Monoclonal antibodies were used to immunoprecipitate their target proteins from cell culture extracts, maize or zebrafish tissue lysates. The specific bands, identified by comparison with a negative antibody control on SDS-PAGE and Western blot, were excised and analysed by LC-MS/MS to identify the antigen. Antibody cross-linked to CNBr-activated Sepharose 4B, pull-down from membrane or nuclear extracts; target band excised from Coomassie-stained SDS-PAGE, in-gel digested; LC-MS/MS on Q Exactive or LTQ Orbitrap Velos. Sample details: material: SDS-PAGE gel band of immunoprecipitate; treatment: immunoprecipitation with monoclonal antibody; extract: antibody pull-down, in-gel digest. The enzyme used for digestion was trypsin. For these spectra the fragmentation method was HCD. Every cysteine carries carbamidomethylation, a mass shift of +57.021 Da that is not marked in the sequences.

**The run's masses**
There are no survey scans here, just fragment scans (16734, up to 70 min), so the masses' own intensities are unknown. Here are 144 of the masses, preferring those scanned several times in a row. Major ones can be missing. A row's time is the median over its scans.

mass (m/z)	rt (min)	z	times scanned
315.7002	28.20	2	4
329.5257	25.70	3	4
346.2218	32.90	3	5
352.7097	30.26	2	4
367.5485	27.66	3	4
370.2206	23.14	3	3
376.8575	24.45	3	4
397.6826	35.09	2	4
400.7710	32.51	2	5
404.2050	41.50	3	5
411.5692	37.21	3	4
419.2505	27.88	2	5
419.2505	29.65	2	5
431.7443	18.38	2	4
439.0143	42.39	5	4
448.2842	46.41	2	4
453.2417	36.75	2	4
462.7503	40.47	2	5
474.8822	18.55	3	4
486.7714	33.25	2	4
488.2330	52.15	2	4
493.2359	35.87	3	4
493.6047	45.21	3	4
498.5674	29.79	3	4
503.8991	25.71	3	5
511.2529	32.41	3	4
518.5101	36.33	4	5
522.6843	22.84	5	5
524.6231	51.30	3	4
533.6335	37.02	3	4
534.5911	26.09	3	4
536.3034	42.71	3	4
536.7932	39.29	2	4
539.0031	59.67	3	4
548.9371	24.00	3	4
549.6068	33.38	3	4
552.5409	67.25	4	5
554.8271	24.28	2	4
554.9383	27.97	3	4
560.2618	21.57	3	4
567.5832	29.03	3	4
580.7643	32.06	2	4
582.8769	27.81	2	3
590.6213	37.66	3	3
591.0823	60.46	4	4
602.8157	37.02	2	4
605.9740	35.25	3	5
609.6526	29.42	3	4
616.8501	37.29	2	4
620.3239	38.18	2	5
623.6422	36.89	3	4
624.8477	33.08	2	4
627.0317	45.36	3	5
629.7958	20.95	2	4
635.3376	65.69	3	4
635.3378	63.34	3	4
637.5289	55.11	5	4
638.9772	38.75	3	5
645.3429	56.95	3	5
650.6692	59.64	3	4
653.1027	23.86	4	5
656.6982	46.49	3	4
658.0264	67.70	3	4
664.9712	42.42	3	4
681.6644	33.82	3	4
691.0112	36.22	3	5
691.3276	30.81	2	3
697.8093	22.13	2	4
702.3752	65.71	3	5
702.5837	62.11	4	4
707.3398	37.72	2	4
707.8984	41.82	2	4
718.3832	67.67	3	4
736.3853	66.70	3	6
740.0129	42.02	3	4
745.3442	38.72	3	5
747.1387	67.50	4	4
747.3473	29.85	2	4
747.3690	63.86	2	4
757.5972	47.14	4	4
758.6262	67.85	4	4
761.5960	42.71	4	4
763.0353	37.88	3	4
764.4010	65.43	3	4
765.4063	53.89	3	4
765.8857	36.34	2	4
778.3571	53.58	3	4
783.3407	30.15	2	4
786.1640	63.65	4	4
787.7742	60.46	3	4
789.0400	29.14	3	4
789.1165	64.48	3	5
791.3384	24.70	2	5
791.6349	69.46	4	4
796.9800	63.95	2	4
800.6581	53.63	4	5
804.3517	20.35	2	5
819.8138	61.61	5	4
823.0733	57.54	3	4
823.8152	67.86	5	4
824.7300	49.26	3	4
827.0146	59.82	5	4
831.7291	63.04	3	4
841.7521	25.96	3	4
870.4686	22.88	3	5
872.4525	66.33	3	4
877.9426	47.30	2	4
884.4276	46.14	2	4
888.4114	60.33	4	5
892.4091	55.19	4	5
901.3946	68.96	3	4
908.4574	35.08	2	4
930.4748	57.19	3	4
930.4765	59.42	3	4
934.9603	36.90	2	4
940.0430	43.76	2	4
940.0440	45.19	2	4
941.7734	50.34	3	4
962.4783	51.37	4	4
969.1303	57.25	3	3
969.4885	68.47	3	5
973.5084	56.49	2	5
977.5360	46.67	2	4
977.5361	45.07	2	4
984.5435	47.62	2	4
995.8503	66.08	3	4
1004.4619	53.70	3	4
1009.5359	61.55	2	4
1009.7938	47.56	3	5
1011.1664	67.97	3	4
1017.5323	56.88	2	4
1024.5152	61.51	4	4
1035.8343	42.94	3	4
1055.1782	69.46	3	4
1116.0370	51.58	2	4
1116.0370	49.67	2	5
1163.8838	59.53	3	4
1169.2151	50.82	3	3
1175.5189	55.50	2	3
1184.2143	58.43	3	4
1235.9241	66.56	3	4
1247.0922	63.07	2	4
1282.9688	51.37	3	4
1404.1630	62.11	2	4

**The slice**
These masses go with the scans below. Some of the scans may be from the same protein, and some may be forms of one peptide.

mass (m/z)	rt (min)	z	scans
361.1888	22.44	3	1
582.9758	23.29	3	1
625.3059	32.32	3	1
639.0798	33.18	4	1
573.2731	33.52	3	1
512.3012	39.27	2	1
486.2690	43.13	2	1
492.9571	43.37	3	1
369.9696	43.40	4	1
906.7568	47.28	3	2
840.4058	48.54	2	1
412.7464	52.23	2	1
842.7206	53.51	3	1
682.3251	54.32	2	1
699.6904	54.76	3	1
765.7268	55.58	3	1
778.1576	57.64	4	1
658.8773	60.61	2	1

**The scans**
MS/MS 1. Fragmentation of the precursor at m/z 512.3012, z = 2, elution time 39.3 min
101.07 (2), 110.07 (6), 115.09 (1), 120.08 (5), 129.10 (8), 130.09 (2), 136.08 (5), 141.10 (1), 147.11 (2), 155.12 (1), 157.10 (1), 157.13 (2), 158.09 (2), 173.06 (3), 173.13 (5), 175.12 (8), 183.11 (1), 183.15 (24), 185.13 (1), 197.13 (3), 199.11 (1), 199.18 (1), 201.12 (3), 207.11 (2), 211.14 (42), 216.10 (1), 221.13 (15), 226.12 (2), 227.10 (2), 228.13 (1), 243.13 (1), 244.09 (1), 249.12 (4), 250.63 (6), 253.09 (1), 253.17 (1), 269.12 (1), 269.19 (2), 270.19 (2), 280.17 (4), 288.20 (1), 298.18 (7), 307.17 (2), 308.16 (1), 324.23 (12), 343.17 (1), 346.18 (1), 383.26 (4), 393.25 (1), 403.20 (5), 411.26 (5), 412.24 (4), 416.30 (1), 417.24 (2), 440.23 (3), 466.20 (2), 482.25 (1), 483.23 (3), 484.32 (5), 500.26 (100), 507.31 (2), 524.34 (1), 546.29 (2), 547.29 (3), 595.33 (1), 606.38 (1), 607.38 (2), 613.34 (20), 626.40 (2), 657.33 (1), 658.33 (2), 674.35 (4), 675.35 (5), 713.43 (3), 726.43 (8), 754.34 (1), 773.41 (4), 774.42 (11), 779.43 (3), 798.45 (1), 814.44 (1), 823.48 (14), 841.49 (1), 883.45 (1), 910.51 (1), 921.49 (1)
Matches: {"LSPLLPGGGGR": "99%"}
Source protein: Melanoma inhibitory activity protein 2 (MIA2, Q96PC5, Homo sapiens)
Marked peaks: y1 175.12 | y4 346.18 | y5 403.20 | y6 500.26 | y6(2+) 250.63 | y7 613.34 | y7(2+) 307.17 | y8 726.43 | y9 823.48 | y9(2+) 412.24 | y10 910.51 | b2 201.12 | b3 298.18 | b4 411.26 | b5 524.34 | y1-NH3 158.09 | y6-NH3 483.23 | b2-H2O 183.11 | b3-H2O 280.17 | b4-H2O 393.25 | a2 173.13 | a4 383.26 | internal PL-CO 183.15 | internal PL 211.14 | internal PGGG 269.12 | internal PLL 324.23
Likely co-fragmented peptide: TFVQELER/2 at m/z 511.27, with b2 249.12 | y3 417.24 | y4 546.29 | y5 674.35 | y6 773.41

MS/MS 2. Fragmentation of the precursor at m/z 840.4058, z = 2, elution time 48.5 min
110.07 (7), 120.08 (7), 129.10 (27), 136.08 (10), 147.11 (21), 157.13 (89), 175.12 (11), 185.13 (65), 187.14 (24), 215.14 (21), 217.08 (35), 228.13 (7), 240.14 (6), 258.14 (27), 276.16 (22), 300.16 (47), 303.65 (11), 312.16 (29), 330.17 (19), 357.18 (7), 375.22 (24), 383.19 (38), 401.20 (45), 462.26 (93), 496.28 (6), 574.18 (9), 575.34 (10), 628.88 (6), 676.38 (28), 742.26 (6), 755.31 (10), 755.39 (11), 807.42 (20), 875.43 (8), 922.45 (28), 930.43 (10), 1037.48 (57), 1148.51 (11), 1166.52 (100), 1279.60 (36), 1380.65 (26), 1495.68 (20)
Matches: {"ALDTLEDDMTISVEK": "99%"}
Source protein: Squalene synthase (FDFT1, P37268, Homo sapiens)
Marked peaks: y1 147.11 | y2 276.16 | y3 375.22 | y4 462.26 | y5 575.34 | y6 676.38 | y7 807.42 | y8 922.45 | y9 1037.48 | y10 1166.52 | y11 1279.60 | y12 1380.65 | y13 1495.68 | b2 185.13 | b3 300.16 | b4 401.20 | y1-H2O 129.10 | y2-H2O 258.14 | y10-H2O 1148.51 | b4-H2O 383.19 | b5-H2O 496.28 | a2 157.13 | internal TL-CO 187.14 | internal TL 215.14 | internal DT 217.08 | internal LDT-H2O 312.16 | internal LDT 330.17

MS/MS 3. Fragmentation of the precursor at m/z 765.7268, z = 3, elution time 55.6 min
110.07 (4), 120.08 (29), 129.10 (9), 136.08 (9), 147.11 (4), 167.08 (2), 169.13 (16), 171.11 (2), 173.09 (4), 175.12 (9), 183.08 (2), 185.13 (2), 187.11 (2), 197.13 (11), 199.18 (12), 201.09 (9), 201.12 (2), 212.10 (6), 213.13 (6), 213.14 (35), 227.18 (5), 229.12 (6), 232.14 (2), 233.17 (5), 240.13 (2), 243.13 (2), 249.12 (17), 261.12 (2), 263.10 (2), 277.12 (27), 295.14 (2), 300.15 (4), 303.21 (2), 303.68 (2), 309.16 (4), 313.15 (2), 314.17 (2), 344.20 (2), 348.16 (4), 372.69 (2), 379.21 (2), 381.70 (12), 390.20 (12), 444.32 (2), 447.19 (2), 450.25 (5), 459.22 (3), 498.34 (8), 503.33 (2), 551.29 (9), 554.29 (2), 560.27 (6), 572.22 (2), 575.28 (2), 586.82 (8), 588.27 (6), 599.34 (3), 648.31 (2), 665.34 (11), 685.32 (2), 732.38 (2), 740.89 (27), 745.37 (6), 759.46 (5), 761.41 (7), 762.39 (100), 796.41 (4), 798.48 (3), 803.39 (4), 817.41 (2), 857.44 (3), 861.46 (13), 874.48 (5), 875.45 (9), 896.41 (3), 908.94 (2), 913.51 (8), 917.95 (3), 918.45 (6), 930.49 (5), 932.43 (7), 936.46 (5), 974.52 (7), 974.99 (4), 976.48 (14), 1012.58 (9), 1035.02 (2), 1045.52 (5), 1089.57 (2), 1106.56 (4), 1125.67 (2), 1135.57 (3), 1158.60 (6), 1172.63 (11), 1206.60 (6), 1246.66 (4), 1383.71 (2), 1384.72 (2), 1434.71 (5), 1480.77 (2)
Matches: {"FELLEKDPYALDVPNTAFGR": "99%"}
Source protein: Melanoma inhibitory activity protein 2 (MIA2, Q96PC5, Homo sapiens)
Marked peaks: y1 175.12 | y2 232.14 | y3 379.21 | y4 450.25 | y5 551.29 | y6 665.34 | y7 762.39 | y7(2+) 381.70 | y8 861.46 | y9 976.48 | y10 1089.57 | b2 277.12 | b3 390.20 | b7 875.45 | b9 1135.57 | b10 1206.60 | b12 1434.71 | y6-NH3 648.31 | y7-NH3 745.37 | y7-H2O(2+) 372.69 | b7-H2O 857.44 | a2 249.12 | internal VP-CO 169.13 | internal TA 173.09 | internal AL 185.13 | internal VP 197.13 | internal LL-CO 199.18 | internal LD-CO 201.12 | internal PN 212.10 | internal LL 227.18 | internal LD 229.12 | internal EL 243.13 | internal PY 261.12 | internal PNT-H2O 295.14 | internal ALD 300.15 | internal PNT 313.15 | internal DPYA 447.19 | internal PYALD 560.27 | imm. F 120.08 | imm. Y 136.08

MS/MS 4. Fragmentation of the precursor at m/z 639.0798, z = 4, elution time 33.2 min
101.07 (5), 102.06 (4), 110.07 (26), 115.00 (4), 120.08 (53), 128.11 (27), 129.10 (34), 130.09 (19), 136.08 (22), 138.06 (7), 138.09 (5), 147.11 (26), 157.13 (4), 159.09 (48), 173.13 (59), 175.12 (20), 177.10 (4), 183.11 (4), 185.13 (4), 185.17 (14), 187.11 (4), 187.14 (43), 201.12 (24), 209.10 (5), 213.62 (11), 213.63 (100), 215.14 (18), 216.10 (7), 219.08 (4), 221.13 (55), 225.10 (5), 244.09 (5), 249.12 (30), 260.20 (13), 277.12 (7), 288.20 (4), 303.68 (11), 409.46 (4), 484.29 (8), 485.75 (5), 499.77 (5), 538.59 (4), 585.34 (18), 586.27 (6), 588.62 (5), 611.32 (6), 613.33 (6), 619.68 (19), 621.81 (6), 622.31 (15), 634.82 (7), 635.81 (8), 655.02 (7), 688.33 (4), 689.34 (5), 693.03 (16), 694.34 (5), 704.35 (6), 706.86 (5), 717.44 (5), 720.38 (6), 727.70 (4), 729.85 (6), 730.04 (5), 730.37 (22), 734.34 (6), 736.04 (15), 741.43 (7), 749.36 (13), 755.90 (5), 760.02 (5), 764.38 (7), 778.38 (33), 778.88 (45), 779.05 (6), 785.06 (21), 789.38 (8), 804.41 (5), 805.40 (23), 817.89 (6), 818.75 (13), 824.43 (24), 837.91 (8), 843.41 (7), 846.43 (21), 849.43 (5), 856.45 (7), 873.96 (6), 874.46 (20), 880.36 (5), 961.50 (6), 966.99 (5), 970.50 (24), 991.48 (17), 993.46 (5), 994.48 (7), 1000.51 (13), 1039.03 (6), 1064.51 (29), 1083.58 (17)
Matches: {"VTFEDSKVHAEQVLNDKESHIK": "99%"}
Source protein: Melanoma inhibitory activity protein 2 (MIA2, Q96PC5, Homo sapiens)
Marked peaks: y1 147.11 | y2 260.20 | y4 484.29 | y5 613.33 | y6 741.43 | y7 856.45 | y8 970.50 | y8(2+) 485.75 | y9 1083.58 | y12(2+) 720.38 | y13(2+) 755.90 | y14(2+) 824.43 | y15(2+) 873.96 | y18(2+) 1039.03 | y18(3+) 693.03 | y19(3+) 736.04 | y20(3+) 785.06 | y21(3+) 818.75 | b2 201.12 | b15(2+) 849.43 | y1-H2O 129.10 | y1-NH3 130.09 | b2-H2O 183.11 | b7-H2O 789.38 | a2 173.13 | precursor-NH3(4+) 634.82 | imm. Q 101.07 | imm. E 102.06 | imm. H 110.07 | imm. F 120.08

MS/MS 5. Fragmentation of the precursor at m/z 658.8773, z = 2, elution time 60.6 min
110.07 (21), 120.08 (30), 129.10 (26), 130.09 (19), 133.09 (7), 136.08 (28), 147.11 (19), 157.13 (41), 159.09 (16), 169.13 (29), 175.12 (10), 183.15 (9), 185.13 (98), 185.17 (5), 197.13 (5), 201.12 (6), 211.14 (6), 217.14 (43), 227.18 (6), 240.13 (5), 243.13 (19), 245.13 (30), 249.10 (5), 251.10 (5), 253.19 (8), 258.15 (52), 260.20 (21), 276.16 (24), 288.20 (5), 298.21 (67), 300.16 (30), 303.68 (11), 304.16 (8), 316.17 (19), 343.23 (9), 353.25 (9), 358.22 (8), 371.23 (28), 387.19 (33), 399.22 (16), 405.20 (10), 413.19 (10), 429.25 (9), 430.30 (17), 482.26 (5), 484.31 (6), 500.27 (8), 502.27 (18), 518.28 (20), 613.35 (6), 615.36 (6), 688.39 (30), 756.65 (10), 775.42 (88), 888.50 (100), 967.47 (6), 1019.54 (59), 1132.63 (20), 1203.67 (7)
Matches: {"LALMLSGLIEEK": "99%"}
Source protein: Melanoma inhibitory activity protein 2 (MIA2, Q96PC5, Homo sapiens)
Marked peaks: y1 147.11 | y2 276.16 | y3 405.20 | y4 518.28 | y6 688.39 | y7 775.42 | y8 888.50 | y9 1019.54 | y10 1132.63 | y11 1203.67 | b2 185.13 | b3 298.21 | b4 429.25 | y1-H2O 129.10 | y1-NH3 130.09 | y2-H2O 258.15 | y3-H2O 387.19 | y4-H2O 500.27 | y5-H2O 613.35 | a2 157.13 | internal LS 201.12 | internal LM-CO 217.14 | internal LI 227.18 | internal IE 243.13 | internal LM 245.13 | internal ALM 316.17 | internal LML 358.22 | internal LSGL 371.23

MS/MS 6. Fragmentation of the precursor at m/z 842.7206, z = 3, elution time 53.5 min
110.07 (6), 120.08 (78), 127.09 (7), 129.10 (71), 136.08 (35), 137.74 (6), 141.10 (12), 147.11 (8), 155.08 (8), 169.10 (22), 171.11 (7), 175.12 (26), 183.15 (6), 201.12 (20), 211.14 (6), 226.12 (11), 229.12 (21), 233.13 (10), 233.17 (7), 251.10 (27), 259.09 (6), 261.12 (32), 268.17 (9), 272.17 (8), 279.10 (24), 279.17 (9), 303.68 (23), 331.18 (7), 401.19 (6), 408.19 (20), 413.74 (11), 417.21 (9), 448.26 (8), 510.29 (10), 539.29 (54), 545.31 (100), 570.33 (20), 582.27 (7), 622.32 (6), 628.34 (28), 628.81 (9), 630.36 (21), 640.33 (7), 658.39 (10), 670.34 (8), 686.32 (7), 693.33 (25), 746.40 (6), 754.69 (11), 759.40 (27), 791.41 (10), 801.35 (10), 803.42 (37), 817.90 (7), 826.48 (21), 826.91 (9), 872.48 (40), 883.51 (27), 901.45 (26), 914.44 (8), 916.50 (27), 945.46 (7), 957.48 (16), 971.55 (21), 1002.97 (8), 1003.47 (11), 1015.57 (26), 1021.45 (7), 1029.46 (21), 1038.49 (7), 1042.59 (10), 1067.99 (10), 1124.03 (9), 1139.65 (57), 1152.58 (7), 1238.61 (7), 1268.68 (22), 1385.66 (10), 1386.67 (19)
Matches: {"DYLEDQQGGREFWPQEVWSR selected as M+1": "65%"}
Source protein: Squalene synthase (FDFT1, P37268, Homo sapiens), if the peptide is right
Marked peaks: y1 175.12 | y7 901.45 | y15(2+) 945.46 | y16(2+) 1002.97 | y18(2+) 1124.03 | b2 279.10 | a2 251.10 | imm. F 120.08 | imm. Y 136.08 | y16(2+) 13C 1003.47

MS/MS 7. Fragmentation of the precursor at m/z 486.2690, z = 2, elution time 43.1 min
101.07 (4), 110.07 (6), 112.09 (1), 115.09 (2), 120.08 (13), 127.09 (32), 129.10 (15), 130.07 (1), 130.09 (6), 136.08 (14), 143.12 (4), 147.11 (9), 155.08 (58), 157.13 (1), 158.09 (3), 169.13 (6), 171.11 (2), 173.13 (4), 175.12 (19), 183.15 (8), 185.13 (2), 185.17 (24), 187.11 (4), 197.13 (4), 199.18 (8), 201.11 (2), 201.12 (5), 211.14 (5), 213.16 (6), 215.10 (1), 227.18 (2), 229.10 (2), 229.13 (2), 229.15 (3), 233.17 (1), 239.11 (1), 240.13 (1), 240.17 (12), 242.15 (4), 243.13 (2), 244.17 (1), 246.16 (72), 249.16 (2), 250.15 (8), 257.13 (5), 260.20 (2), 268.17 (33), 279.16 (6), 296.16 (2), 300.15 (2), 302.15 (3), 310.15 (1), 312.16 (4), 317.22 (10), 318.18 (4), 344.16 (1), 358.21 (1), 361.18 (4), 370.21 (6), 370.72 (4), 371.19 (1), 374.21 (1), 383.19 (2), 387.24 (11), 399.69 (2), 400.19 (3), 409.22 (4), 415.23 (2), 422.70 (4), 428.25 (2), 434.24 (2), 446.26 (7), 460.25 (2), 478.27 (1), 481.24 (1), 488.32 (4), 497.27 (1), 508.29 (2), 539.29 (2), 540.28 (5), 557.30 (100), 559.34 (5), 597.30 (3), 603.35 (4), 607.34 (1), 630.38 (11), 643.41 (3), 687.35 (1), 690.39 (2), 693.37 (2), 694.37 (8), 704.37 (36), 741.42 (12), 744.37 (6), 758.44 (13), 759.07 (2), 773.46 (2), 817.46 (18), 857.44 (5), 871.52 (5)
Matches: {"GPLFPVDAR": "99%"}
Source protein: Melanoma inhibitory activity protein 2 (MIA2, Q96PC5, Homo sapiens)
Marked peaks: y1 175.12 | y2 246.16 | y3 361.18 | y4 460.25 | y5 557.30 | y5(2+) 279.16 | y6 704.37 | y7 817.46 | b2 155.08 | b3 268.17 | b4 415.23 | y1-NH3 158.09 | y2-NH3 229.13 | y3-NH3 344.16 | y5-H2O 539.29 | y5-NH3 540.28 | b3-H2O 250.15 | a2 127.09 | a3 240.17 | a4 387.24 | internal PV-CO 169.13 | internal PL-CO 183.15 | internal VD-CO 187.11 | internal PV 197.13 | internal PL 211.14 | internal VD 215.10 | internal PVD 312.16 | internal PLF 358.21 | internal PVDA 383.19 | imm. R-NH3 112.09 | imm. F 120.08
Likely co-fragmented peptide: VLQALEGLK/2 at m/z 485.80, with y1 147.11 | b2 213.16 | y2 260.20 | y3 317.22 | y4 446.26 | y5 559.34 | y6 630.38 | y7 758.44 | y8 871.52

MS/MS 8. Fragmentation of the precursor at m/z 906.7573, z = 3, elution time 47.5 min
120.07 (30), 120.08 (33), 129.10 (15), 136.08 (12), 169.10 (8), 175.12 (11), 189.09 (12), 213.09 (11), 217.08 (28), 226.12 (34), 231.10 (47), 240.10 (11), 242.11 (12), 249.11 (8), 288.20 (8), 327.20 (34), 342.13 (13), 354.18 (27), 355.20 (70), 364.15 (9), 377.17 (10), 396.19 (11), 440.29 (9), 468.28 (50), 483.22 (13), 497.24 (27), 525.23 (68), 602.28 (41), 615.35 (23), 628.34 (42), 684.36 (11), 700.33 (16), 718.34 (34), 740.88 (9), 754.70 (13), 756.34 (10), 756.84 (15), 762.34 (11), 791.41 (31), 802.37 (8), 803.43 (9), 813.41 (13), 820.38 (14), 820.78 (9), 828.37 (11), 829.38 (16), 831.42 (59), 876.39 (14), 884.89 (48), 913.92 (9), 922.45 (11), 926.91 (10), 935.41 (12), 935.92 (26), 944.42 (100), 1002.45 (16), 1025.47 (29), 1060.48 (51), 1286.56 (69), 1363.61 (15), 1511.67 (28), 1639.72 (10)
Matches: {"SEFPSGLIPPSNEPATEHPEPQQET": "90%"}
Source protein: Melanoma inhibitory activity protein 2 (MIA2, Q96PC5, Homo sapiens)
Marked peaks: y1 120.07 | y2 249.11 | y3 377.17 | y5 602.28 | y7 828.37 | y8(2+) 483.22 | y12 1363.61 | y17(2+) 944.42 | b2 217.08 | b3 364.15 | b7 718.34 | b8 831.42 | y2-H2O 231.10 | y17-H2O(2+) 935.41 | y17-NH3(2+) 935.92 | b7-H2O 700.33 | b8-H2O 813.41 | a2 189.09 | a8 803.43 | internal PSG 242.11 | internal PQQ 354.18 | internal PSGL 355.20 | internal PPSN 396.19 | internal PSGLI 468.28 | internal PPSNE 525.23 | imm. F 120.08

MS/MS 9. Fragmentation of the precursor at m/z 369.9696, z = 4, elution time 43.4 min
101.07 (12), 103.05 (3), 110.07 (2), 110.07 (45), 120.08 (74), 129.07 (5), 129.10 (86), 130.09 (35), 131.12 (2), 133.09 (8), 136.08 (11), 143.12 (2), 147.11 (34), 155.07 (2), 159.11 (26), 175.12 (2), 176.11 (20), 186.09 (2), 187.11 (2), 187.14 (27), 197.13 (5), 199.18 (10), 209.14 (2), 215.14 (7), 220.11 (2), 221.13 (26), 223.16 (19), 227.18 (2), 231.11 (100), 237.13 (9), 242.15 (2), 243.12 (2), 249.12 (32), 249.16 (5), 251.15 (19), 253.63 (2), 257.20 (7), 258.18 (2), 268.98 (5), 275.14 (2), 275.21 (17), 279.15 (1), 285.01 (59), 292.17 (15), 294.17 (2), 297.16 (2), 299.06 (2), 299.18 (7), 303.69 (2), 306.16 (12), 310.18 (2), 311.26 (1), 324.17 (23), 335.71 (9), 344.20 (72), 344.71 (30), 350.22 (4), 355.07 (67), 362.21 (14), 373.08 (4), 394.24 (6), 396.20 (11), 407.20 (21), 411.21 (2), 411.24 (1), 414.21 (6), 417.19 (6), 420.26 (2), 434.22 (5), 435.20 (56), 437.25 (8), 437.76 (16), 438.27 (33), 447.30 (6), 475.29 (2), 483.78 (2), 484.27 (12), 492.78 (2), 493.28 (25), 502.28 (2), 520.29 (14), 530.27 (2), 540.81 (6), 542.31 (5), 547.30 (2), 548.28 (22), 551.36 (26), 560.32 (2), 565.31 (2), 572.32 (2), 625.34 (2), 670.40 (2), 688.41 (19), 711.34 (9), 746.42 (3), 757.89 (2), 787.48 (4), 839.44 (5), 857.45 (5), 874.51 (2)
Matches: {"FTLLQSVHIYKK": "99%"}
Source protein: Small ribosomal subunit protein uS10m (MRPS10, P82664, Homo sapiens)
Marked peaks: y1 147.11 | y2 275.21 | y3 438.27 | y4 551.36 | y5 688.41 | y5(2+) 344.71 | y6 787.48 | y6(2+) 394.24 | y7 874.51 | y7(2+) 437.76 | b2 249.12 | b3 362.21 | b4 475.29 | y1-H2O 129.10 | y1-NH3 130.09 | y2-H2O 257.20 | y2-NH3 258.18 | y3-H2O 420.26 | y8-H2O(2+) 492.78 | y8-NH3(2+) 493.28 | b2-H2O 231.11 | b3-H2O 344.20 | a2 221.13 | a4 447.30 | internal SV-CO 159.11 | internal SV 187.11 | internal TL-CO 187.14 | internal TL-H2O 197.13 | internal LL-CO 199.18 | internal VH-CO 209.14 | internal TL 215.14 | internal HI-CO 223.16 | internal LL 227.18 | internal VH 237.13 | internal LQ 242.15 | internal HI 251.15 | internal YK 292.17 | internal SVH-H2O 306.16 | internal SVH 324.17 | internal VHI 350.22 | internal HIY 414.21 | internal SVHI 437.25 | internal HIYK 542.31 | imm. Q 101.07 | imm. H 110.07 | imm. F 120.08 | imm. Y 136.08

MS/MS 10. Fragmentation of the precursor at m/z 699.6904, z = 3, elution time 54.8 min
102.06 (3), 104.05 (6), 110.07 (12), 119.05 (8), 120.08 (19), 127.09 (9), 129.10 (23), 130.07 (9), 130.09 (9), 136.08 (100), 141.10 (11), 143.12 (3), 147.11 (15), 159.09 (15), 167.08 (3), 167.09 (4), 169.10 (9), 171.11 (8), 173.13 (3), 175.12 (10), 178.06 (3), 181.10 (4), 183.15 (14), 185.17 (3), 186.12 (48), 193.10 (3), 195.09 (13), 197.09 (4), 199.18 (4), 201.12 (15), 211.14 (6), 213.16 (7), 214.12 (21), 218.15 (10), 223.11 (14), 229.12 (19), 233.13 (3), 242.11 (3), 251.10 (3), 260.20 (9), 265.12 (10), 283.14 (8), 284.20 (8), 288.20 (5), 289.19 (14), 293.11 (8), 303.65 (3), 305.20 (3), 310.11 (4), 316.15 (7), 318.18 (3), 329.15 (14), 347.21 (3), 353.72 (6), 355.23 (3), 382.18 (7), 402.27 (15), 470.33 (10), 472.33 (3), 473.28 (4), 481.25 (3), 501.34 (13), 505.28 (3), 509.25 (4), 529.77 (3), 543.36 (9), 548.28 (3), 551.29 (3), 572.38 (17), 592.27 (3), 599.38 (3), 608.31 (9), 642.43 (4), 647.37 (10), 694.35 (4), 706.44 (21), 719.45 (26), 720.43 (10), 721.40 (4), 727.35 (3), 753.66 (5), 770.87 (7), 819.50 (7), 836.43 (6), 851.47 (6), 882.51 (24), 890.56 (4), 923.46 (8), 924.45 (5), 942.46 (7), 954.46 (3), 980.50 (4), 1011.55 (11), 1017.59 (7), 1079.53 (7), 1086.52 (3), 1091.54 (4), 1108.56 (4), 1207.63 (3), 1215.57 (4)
Matches: {"GHDKAVLDSYEYFAVLAAK": "99%"}
Source protein: Small ribosomal subunit protein uS10m (MRPS10, P82664, Homo sapiens)
Marked peaks: y1 147.11 | y2 218.15 | y3 289.19 | y4 402.27 | y5 501.34 | y6 572.38 | y7 719.45 | y8 882.51 | y9 1011.55 | b2 195.09 | b3 310.11 | b5 509.25 | b6 608.31 | b7 721.40 | b8 836.43 | b9 923.46 | b10 1086.52 | b11 1215.57 | y1-H2O 129.10 | y1-NH3 130.09 | y2-NH3 201.12 | a2 167.09 | internal AVL 284.20 | internal LDS 316.15 | internal FAV 318.18 | internal AVLA 355.23 | internal YFA 382.18 | internal YFAV 481.25 | imm. E 102.06 | imm. H 110.07 | imm. F 120.08 | imm. Y 136.08

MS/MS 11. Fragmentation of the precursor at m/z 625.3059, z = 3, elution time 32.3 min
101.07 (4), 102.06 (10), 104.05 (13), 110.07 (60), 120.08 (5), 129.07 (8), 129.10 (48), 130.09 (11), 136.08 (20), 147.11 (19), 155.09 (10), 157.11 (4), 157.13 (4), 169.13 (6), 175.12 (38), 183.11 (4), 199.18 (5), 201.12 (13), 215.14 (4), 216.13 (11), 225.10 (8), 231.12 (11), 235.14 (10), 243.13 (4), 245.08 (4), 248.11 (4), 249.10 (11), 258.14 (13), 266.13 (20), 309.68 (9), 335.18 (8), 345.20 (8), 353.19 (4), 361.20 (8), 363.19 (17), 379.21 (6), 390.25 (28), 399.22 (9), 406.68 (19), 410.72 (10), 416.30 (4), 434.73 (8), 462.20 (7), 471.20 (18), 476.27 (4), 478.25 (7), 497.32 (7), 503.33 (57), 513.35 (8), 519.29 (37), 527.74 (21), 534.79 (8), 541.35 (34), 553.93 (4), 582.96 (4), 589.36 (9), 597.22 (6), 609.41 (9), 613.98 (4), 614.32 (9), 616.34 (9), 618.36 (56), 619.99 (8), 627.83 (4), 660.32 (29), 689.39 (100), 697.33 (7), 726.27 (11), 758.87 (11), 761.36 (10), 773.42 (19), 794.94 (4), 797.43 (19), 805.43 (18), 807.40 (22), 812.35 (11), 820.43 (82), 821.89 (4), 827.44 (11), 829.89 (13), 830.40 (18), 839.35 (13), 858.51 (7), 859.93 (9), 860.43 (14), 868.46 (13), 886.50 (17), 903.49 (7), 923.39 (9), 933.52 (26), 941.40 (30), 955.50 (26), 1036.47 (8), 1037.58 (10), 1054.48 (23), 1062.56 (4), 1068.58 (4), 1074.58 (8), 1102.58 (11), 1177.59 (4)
Matches: {"SKHSEQDELMADISKR": "99%"}
Source protein: Melanoma inhibitory activity protein 2 (MIA2, Q96PC5, Homo sapiens)
Marked peaks: y1 175.12 | y3 390.25 | y4 503.33 | y5 618.36 | y5(2+) 309.68 | y6 689.39 | y6(2+) 345.20 | y7 820.43 | y7(2+) 410.72 | y8 933.52 | y9 1062.56 | y10 1177.59 | y13(2+) 761.36 | y14(2+) 829.89 | b2 216.13 | b3 353.19 | b6 697.33 | b7 812.35 | b7(2+) 406.68 | b8 941.40 | b8(2+) 471.20 | b9 1054.48 | b9(2+) 527.74 | y1-H2O 157.11 | b3-H2O 335.18 | b8-H2O 923.39 | b8-H2O(2+) 462.20 | b9-H2O 1036.47 | internal IS-H2O 183.11 | internal IS 201.12 | internal EL-CO 215.14 | internal HS 225.10 | internal EL 243.13 | internal DE 245.08 | imm. Q 101.07 | imm. E 102.06 | imm. M 104.05 | imm. H 110.07 | y14(2+) 13C 830.40

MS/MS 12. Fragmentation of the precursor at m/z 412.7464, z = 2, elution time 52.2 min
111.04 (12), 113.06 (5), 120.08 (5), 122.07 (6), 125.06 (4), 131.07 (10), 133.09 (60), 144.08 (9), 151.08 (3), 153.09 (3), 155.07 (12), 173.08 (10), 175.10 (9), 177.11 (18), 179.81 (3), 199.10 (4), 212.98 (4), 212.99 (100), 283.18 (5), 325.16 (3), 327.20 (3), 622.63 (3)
Matches: {"GKPGPRGR": "60%"}
Source protein: Uncharacterized protein si:dkey-61l1.4 isoform X1 (si:dkey-61l1.4, A0A8M9PYP0, Danio rerio), if the peptide is right
Marked peaks: b3 283.18

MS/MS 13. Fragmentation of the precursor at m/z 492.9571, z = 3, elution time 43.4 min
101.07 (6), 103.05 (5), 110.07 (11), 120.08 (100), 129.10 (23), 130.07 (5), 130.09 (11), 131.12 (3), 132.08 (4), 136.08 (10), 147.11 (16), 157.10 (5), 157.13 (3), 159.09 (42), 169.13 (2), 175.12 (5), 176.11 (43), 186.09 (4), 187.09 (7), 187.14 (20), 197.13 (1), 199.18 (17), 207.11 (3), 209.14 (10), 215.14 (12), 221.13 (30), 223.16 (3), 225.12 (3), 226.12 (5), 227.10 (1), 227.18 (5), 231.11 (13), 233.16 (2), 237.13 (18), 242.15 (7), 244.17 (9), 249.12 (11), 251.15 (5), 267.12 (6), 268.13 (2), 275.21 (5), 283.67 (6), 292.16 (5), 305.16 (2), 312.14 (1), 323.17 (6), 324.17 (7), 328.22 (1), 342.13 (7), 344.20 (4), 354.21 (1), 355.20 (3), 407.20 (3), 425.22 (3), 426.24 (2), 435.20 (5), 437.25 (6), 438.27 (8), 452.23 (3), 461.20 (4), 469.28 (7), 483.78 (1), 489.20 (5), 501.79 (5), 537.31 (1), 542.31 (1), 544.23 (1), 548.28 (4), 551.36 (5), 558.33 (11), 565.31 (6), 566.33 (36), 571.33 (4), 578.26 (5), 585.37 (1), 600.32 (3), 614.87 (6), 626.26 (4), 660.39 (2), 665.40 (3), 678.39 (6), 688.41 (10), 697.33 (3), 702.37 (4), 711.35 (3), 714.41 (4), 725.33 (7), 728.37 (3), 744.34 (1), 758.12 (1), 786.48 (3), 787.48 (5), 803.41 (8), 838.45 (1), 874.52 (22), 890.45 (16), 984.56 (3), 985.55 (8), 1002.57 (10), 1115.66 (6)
Same neutral mass as scan 9, in a different charge state and at about the same time. Recurring here: that scan's b2, y1, y2, y3, y4, y5, y6 and y7.
Matches: {"FTLLQSVHIYKK": "99%"}
Source protein: Small ribosomal subunit protein uS10m (MRPS10, P82664, Homo sapiens)
Marked peaks: y1 147.11 | y2 275.21 | y3 438.27 | y4 551.36 | y5 688.41 | y6 787.48 | y7 874.52 | y8 1002.57 | y8(2+) 501.79 | y9 1115.66 | y9(2+) 558.33 | y10(2+) 614.87 | y11(2+) 665.40 | b2 249.12 | y1-H2O 129.10 | y1-NH3 130.09 | y8-H2O 984.56 | y8-NH3 985.55 | b2-H2O 231.11 | b3-H2O 344.20 | a2 221.13 | internal SVH 324.17 | internal TLL 328.22 | internal SVHI 437.25 | internal QSVH 452.23 | internal HIYK 542.31 | imm. Q 101.07 | imm. H 110.07 | imm. F 120.08 | imm. Y 136.08
Likely co-fragmented peptide: HVPEDFWPPQPK/3 at m/z 492.91, with b2 237.13 | y2 244.17 | y4 469.28 | y5 566.33 | b5 578.26 | b6 725.33

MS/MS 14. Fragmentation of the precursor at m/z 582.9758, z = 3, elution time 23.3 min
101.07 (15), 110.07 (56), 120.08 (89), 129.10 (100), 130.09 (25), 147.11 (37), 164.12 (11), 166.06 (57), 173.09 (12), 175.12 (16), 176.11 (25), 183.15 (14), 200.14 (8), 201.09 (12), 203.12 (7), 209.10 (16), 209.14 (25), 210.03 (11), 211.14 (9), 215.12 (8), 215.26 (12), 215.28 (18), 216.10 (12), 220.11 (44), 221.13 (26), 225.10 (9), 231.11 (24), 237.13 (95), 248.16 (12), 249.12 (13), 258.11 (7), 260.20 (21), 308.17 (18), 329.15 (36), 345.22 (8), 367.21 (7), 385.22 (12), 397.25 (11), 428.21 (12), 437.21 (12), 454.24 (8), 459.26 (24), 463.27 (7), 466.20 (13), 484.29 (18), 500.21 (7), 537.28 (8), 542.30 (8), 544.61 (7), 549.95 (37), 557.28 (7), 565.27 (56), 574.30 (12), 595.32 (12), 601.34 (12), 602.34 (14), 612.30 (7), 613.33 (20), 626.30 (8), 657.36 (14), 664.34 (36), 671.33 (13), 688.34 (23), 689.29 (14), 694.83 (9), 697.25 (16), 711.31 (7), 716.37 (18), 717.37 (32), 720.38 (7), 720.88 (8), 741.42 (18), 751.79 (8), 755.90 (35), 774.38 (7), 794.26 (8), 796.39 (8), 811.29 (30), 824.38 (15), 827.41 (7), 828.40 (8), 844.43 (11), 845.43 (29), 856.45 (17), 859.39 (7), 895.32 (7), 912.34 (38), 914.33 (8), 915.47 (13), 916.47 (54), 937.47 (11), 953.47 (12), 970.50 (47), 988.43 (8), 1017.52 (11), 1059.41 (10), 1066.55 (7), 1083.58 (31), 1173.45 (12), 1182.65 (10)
Compared with scan 4, this peptide measures about 806.38 Da lighter. Shared peaks include scan 4's y4, y5, y6, y7, y8, y9, y12(2+) and y13(2+). Moved by the same mass, divided by the ion's charge: that scan's y21(3+) to 549.95 (y14(3+) here).
Matches: {"VHAEQVLNDKESHIK": "99%"}
Source protein: Melanoma inhibitory activity protein 2 (MIA2, Q96PC5, Homo sapiens)
Marked peaks: y1 147.11 | y2 260.20 | y3 397.25 | y4 484.29 | y5 613.33 | y6 741.42 | y7 856.45 | y8 970.50 | y9 1083.58 | y9(2+) 542.30 | y10 1182.65 | y12(2+) 720.38 | y13(2+) 755.90 | y14(3+) 549.95 | b2 237.13 | b3 308.17 | b4 437.21 | b5 565.27 | b6 664.34 | y1-H2O 129.10 | y1-NH3 130.09 | y5-H2O 595.32 | y8-NH3 953.47 | y9-NH3 1066.55 | a2 209.14 | a5 537.28 | internal AEQ 329.15 | internal AEQV 428.21 | internal HAEQ 466.20 | imm. Q 101.07 | imm. H 110.07 | y12(2+) 13C 720.88

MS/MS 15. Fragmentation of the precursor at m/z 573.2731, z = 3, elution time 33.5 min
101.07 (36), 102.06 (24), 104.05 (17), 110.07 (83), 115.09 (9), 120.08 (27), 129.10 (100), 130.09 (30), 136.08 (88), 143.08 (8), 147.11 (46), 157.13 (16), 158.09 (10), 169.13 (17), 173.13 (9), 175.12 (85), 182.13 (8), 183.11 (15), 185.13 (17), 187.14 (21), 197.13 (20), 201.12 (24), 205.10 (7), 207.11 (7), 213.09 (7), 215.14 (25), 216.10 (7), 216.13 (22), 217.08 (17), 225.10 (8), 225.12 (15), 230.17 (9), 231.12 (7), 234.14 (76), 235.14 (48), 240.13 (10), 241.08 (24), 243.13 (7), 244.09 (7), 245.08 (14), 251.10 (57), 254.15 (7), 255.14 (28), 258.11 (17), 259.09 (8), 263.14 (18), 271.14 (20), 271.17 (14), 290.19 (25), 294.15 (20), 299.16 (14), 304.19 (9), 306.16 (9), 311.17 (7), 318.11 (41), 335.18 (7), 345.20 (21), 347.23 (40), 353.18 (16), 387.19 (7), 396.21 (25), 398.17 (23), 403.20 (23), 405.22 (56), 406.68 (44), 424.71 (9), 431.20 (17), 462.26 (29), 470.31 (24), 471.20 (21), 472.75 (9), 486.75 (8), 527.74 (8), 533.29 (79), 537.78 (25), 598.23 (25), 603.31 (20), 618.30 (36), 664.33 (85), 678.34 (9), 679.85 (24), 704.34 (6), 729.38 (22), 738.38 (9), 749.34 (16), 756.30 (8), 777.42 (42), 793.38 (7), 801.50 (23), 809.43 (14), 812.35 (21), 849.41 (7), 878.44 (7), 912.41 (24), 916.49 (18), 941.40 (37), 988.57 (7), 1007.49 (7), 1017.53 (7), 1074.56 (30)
Relative to scan 11, the neutral mass is about 156.10 Da lighter. Shared peaks include that scan's b2, b7, b7(2+), b8, b8(2+) and b9(2+). Shifted by that mass: scan 11's y3 to 234.14 (y2 here), y4 to 347.23 (y3 here), y5 to 462.26 (y4 here), y6 to 533.29 (y5 here), y7 to 664.33 (y6 here).
Matches: {"SKHSEQDELMADISK": "99%"}
Source protein: Melanoma inhibitory activity protein 2 (MIA2, Q96PC5, Homo sapiens)
Marked peaks: y1 147.11 | y2 234.14 | y3 347.23 | y4 462.26 | y5 533.29 | y6 664.33 | y7 777.42 | b2 216.13 | b7 812.35 | b7(2+) 406.68 | b8 941.40 | b8(2+) 471.20 | b9(2+) 527.74 | y1-H2O 129.10 | y1-NH3 130.09 | b3-H2O 335.18 | b7-NH3(2+) 398.17 | internal MAD 318.11 | internal ADIS 387.19 | internal LMAD 431.20 | imm. Q 101.07 | imm. E 102.06 | imm. M 104.05 | imm. H 110.07

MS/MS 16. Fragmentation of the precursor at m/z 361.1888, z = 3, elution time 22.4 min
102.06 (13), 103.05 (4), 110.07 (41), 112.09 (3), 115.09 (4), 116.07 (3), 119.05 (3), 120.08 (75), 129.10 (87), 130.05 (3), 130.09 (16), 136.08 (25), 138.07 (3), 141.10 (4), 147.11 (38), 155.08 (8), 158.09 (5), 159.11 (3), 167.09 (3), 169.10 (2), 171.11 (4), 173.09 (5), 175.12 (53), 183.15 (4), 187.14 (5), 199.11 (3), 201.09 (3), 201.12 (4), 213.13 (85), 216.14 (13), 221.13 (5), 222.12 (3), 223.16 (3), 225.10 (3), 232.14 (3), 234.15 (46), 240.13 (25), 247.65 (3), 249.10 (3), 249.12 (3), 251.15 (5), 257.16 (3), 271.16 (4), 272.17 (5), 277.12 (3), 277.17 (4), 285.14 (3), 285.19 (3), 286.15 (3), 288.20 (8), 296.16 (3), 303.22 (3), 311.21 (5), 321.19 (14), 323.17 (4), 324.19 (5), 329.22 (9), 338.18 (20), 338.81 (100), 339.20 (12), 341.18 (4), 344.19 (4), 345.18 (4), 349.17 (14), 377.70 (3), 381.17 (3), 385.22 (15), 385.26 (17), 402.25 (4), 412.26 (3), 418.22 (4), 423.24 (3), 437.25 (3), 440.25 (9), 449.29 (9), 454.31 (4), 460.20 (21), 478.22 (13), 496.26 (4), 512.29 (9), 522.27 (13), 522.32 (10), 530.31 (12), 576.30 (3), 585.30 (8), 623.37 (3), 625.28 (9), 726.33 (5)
Matches: {"QKVTFEDSK": "99%"}
Source protein: Melanoma inhibitory activity protein 2 (MIA2, Q96PC5, Homo sapiens)
Marked peaks: y1 147.11 | y2 234.15 | y3 349.17 | y4 478.22 | y5 625.28 | y6 726.33 | b2 257.16 | y1-H2O 129.10 | y1-NH3 130.09 | y2-H2O 216.14 | y4-H2O 460.20 | b2-NH3 240.13 | b3-NH3 339.20 | b4-NH3 440.25 | internal KVT-H2O 311.21 | internal KVT 329.22 | imm. E 102.06 | imm. F 120.08

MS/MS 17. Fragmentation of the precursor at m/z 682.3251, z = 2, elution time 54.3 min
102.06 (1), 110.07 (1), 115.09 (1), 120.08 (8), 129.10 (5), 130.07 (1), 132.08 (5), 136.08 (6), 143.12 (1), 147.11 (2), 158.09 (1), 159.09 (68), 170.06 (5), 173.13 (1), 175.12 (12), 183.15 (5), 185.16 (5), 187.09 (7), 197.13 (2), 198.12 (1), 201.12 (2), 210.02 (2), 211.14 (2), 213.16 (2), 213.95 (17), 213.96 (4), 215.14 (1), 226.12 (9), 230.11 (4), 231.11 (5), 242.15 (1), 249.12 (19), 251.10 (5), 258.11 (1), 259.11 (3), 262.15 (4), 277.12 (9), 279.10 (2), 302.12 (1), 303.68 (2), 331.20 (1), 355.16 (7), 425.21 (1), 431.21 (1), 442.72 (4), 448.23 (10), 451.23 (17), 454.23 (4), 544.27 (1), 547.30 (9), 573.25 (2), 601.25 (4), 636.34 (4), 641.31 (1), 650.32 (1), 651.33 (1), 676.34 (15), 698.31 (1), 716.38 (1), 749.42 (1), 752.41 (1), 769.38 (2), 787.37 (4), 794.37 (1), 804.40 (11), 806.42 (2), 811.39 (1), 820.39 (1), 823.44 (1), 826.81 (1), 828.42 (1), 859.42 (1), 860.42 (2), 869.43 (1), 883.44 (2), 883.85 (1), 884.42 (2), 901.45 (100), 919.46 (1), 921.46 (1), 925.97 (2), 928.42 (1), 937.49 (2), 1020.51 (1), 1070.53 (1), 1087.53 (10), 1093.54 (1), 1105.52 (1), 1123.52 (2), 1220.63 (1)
Matches: {"EFWPQEVWSR": "99%"}
Source protein: Squalene synthase (FDFT1, P37268, Homo sapiens)
Marked peaks: y1 175.12 | y2 262.15 | y3 448.23 | y4 547.30 | y5 676.34 | y6 804.40 | y7 901.45 | y7(2+) 451.23 | y8 1087.53 | y8(2+) 544.27 | b2 277.12 | y1-NH3 158.09 | y3-NH3 431.21 | y6-NH3 787.37 | y7-H2O 883.44 | y7-NH3 884.42 | y7-NH3(2+) 442.72 | b2-H2O 259.11 | a1 102.06 | a2 249.12 | internal PQ-CO 198.12 | internal PQ 226.12 | internal QE-CO 230.11 | internal QE 258.11 | internal PQE 355.16 | internal PQEV 454.23 | imm. F 120.08 | imm. W 159.09

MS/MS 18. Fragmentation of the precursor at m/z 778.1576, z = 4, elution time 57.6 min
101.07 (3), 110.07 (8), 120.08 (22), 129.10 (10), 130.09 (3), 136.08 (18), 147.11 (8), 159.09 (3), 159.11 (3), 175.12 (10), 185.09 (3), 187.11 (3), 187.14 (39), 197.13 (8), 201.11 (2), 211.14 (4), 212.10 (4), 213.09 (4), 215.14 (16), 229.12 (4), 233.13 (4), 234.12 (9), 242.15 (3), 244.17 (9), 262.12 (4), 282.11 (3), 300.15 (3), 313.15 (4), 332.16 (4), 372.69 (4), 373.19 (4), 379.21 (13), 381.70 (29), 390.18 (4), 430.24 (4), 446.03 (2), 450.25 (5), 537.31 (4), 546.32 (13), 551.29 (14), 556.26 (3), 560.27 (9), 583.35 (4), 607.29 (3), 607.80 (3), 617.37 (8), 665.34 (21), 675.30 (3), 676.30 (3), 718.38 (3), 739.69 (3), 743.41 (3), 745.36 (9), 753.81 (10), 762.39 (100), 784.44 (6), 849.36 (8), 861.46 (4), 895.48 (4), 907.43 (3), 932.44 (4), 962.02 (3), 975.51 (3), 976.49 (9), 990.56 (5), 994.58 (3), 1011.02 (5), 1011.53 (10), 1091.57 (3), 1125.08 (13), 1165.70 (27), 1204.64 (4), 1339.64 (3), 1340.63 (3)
Against scan 3, the neutral mass is about 814.44 Da heavier. The peaks in common include scan 3's y3, y4, y5, y6, y7, y7(2+), y8 and y9. Moved by the same mass: that scan's b2 to 1091.57 (b9 here), b3 to 1204.64 (b10 here).
Matches: {"LTETELKFELLEKDPYALDVPNTAFGR": "99%"}
Source protein: Melanoma inhibitory activity protein 2 (MIA2, Q96PC5, Homo sapiens)
Marked peaks: y1 175.12 | y3 379.21 | y4 450.25 | y5 551.29 | y6 665.34 | y7 762.39 | y7(2+) 381.70 | y8 861.46 | y9 976.49 | b2 215.14 | b9 1091.57 | b10 1204.64 | b16(2+) 975.51 | b17(2+) 1011.02 | b19(2+) 1125.08 | y7-NH3 745.36 | y7-H2O(2+) 372.69 | y7-NH3(2+) 373.19 | b2-H2O 197.13 | b5-H2O 556.26 | a2 187.14 | internal DP-CO 185.09 | internal PN 212.10 | internal DP 213.09 | internal LD 229.12 | internal ALD 300.15 | internal PNT 313.15 | internal PYA 332.16 | internal PYALD 560.27 | imm. F 120.08 | imm. Y 136.08 | b17(2+) 13C 1011.53

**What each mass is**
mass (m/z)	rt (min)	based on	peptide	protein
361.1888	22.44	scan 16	QKVTFEDSK	MIA2
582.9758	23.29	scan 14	VHAEQVLNDKESHIK	MIA2
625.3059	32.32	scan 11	SKHSEQDELMADISKR	MIA2
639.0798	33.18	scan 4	VTFEDSKVHAEQVLNDKESHIK	MIA2
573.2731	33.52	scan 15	SKHSEQDELMADISK	MIA2
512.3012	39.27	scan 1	LSPLLPGGGGR	MIA2
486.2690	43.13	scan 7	GPLFPVDAR	MIA2
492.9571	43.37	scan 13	FTLLQSVHIYKK	MRPS10
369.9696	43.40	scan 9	FTLLQSVHIYKK	MRPS10
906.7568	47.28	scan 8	SEFPSGLIPPSNEPATEHPEPQQET	MIA2
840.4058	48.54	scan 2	ALDTLEDDMTISVEK	FDFT1
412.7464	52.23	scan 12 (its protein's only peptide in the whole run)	GKPGPRGR (uncertain)	si:dkey-61l1.4, if the peptide is right (rests on one peptide)
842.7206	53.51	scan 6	DYLEDQQGGREFWPQEVWSR selected as M+1 (uncertain)	FDFT1, if the peptide is right
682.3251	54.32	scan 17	EFWPQEVWSR	FDFT1
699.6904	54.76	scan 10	GHDKAVLDSYEYFAVLAAK	MRPS10
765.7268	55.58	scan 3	FELLEKDPYALDVPNTAFGR	MIA2
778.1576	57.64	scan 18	LTETELKFELLEKDPYALDVPNTAFGR	MIA2
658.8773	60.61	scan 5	LALMLSGLIEEK	MIA2

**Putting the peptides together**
- Scans 1, 3, 4, 5, 7, 8, 11, 14, 15, 16 and 18: 11 peptides of Melanoma inhibitory activity protein 2 (MIA2, Q96PC5, Homo sapiens). These scans cover residues 686-697, 765-780, 850-873, 1096-1122, 1155-1165, 1309-1317 and 1388-1412 of its 1412 residues.
- Scans 2 and 17: 2 peptides of Squalene synthase (FDFT1, P37268, Homo sapiens). These scans cover residues 78-92 and 229-238 of its 417 residues. Scan 6 may belong here too.
- Scans 9, 10 and 13: 2 peptides of Small ribosomal subunit protein uS10m (MRPS10, P82664, Homo sapiens). These scans cover residues 82-100 and 118-129 of its 201 residues.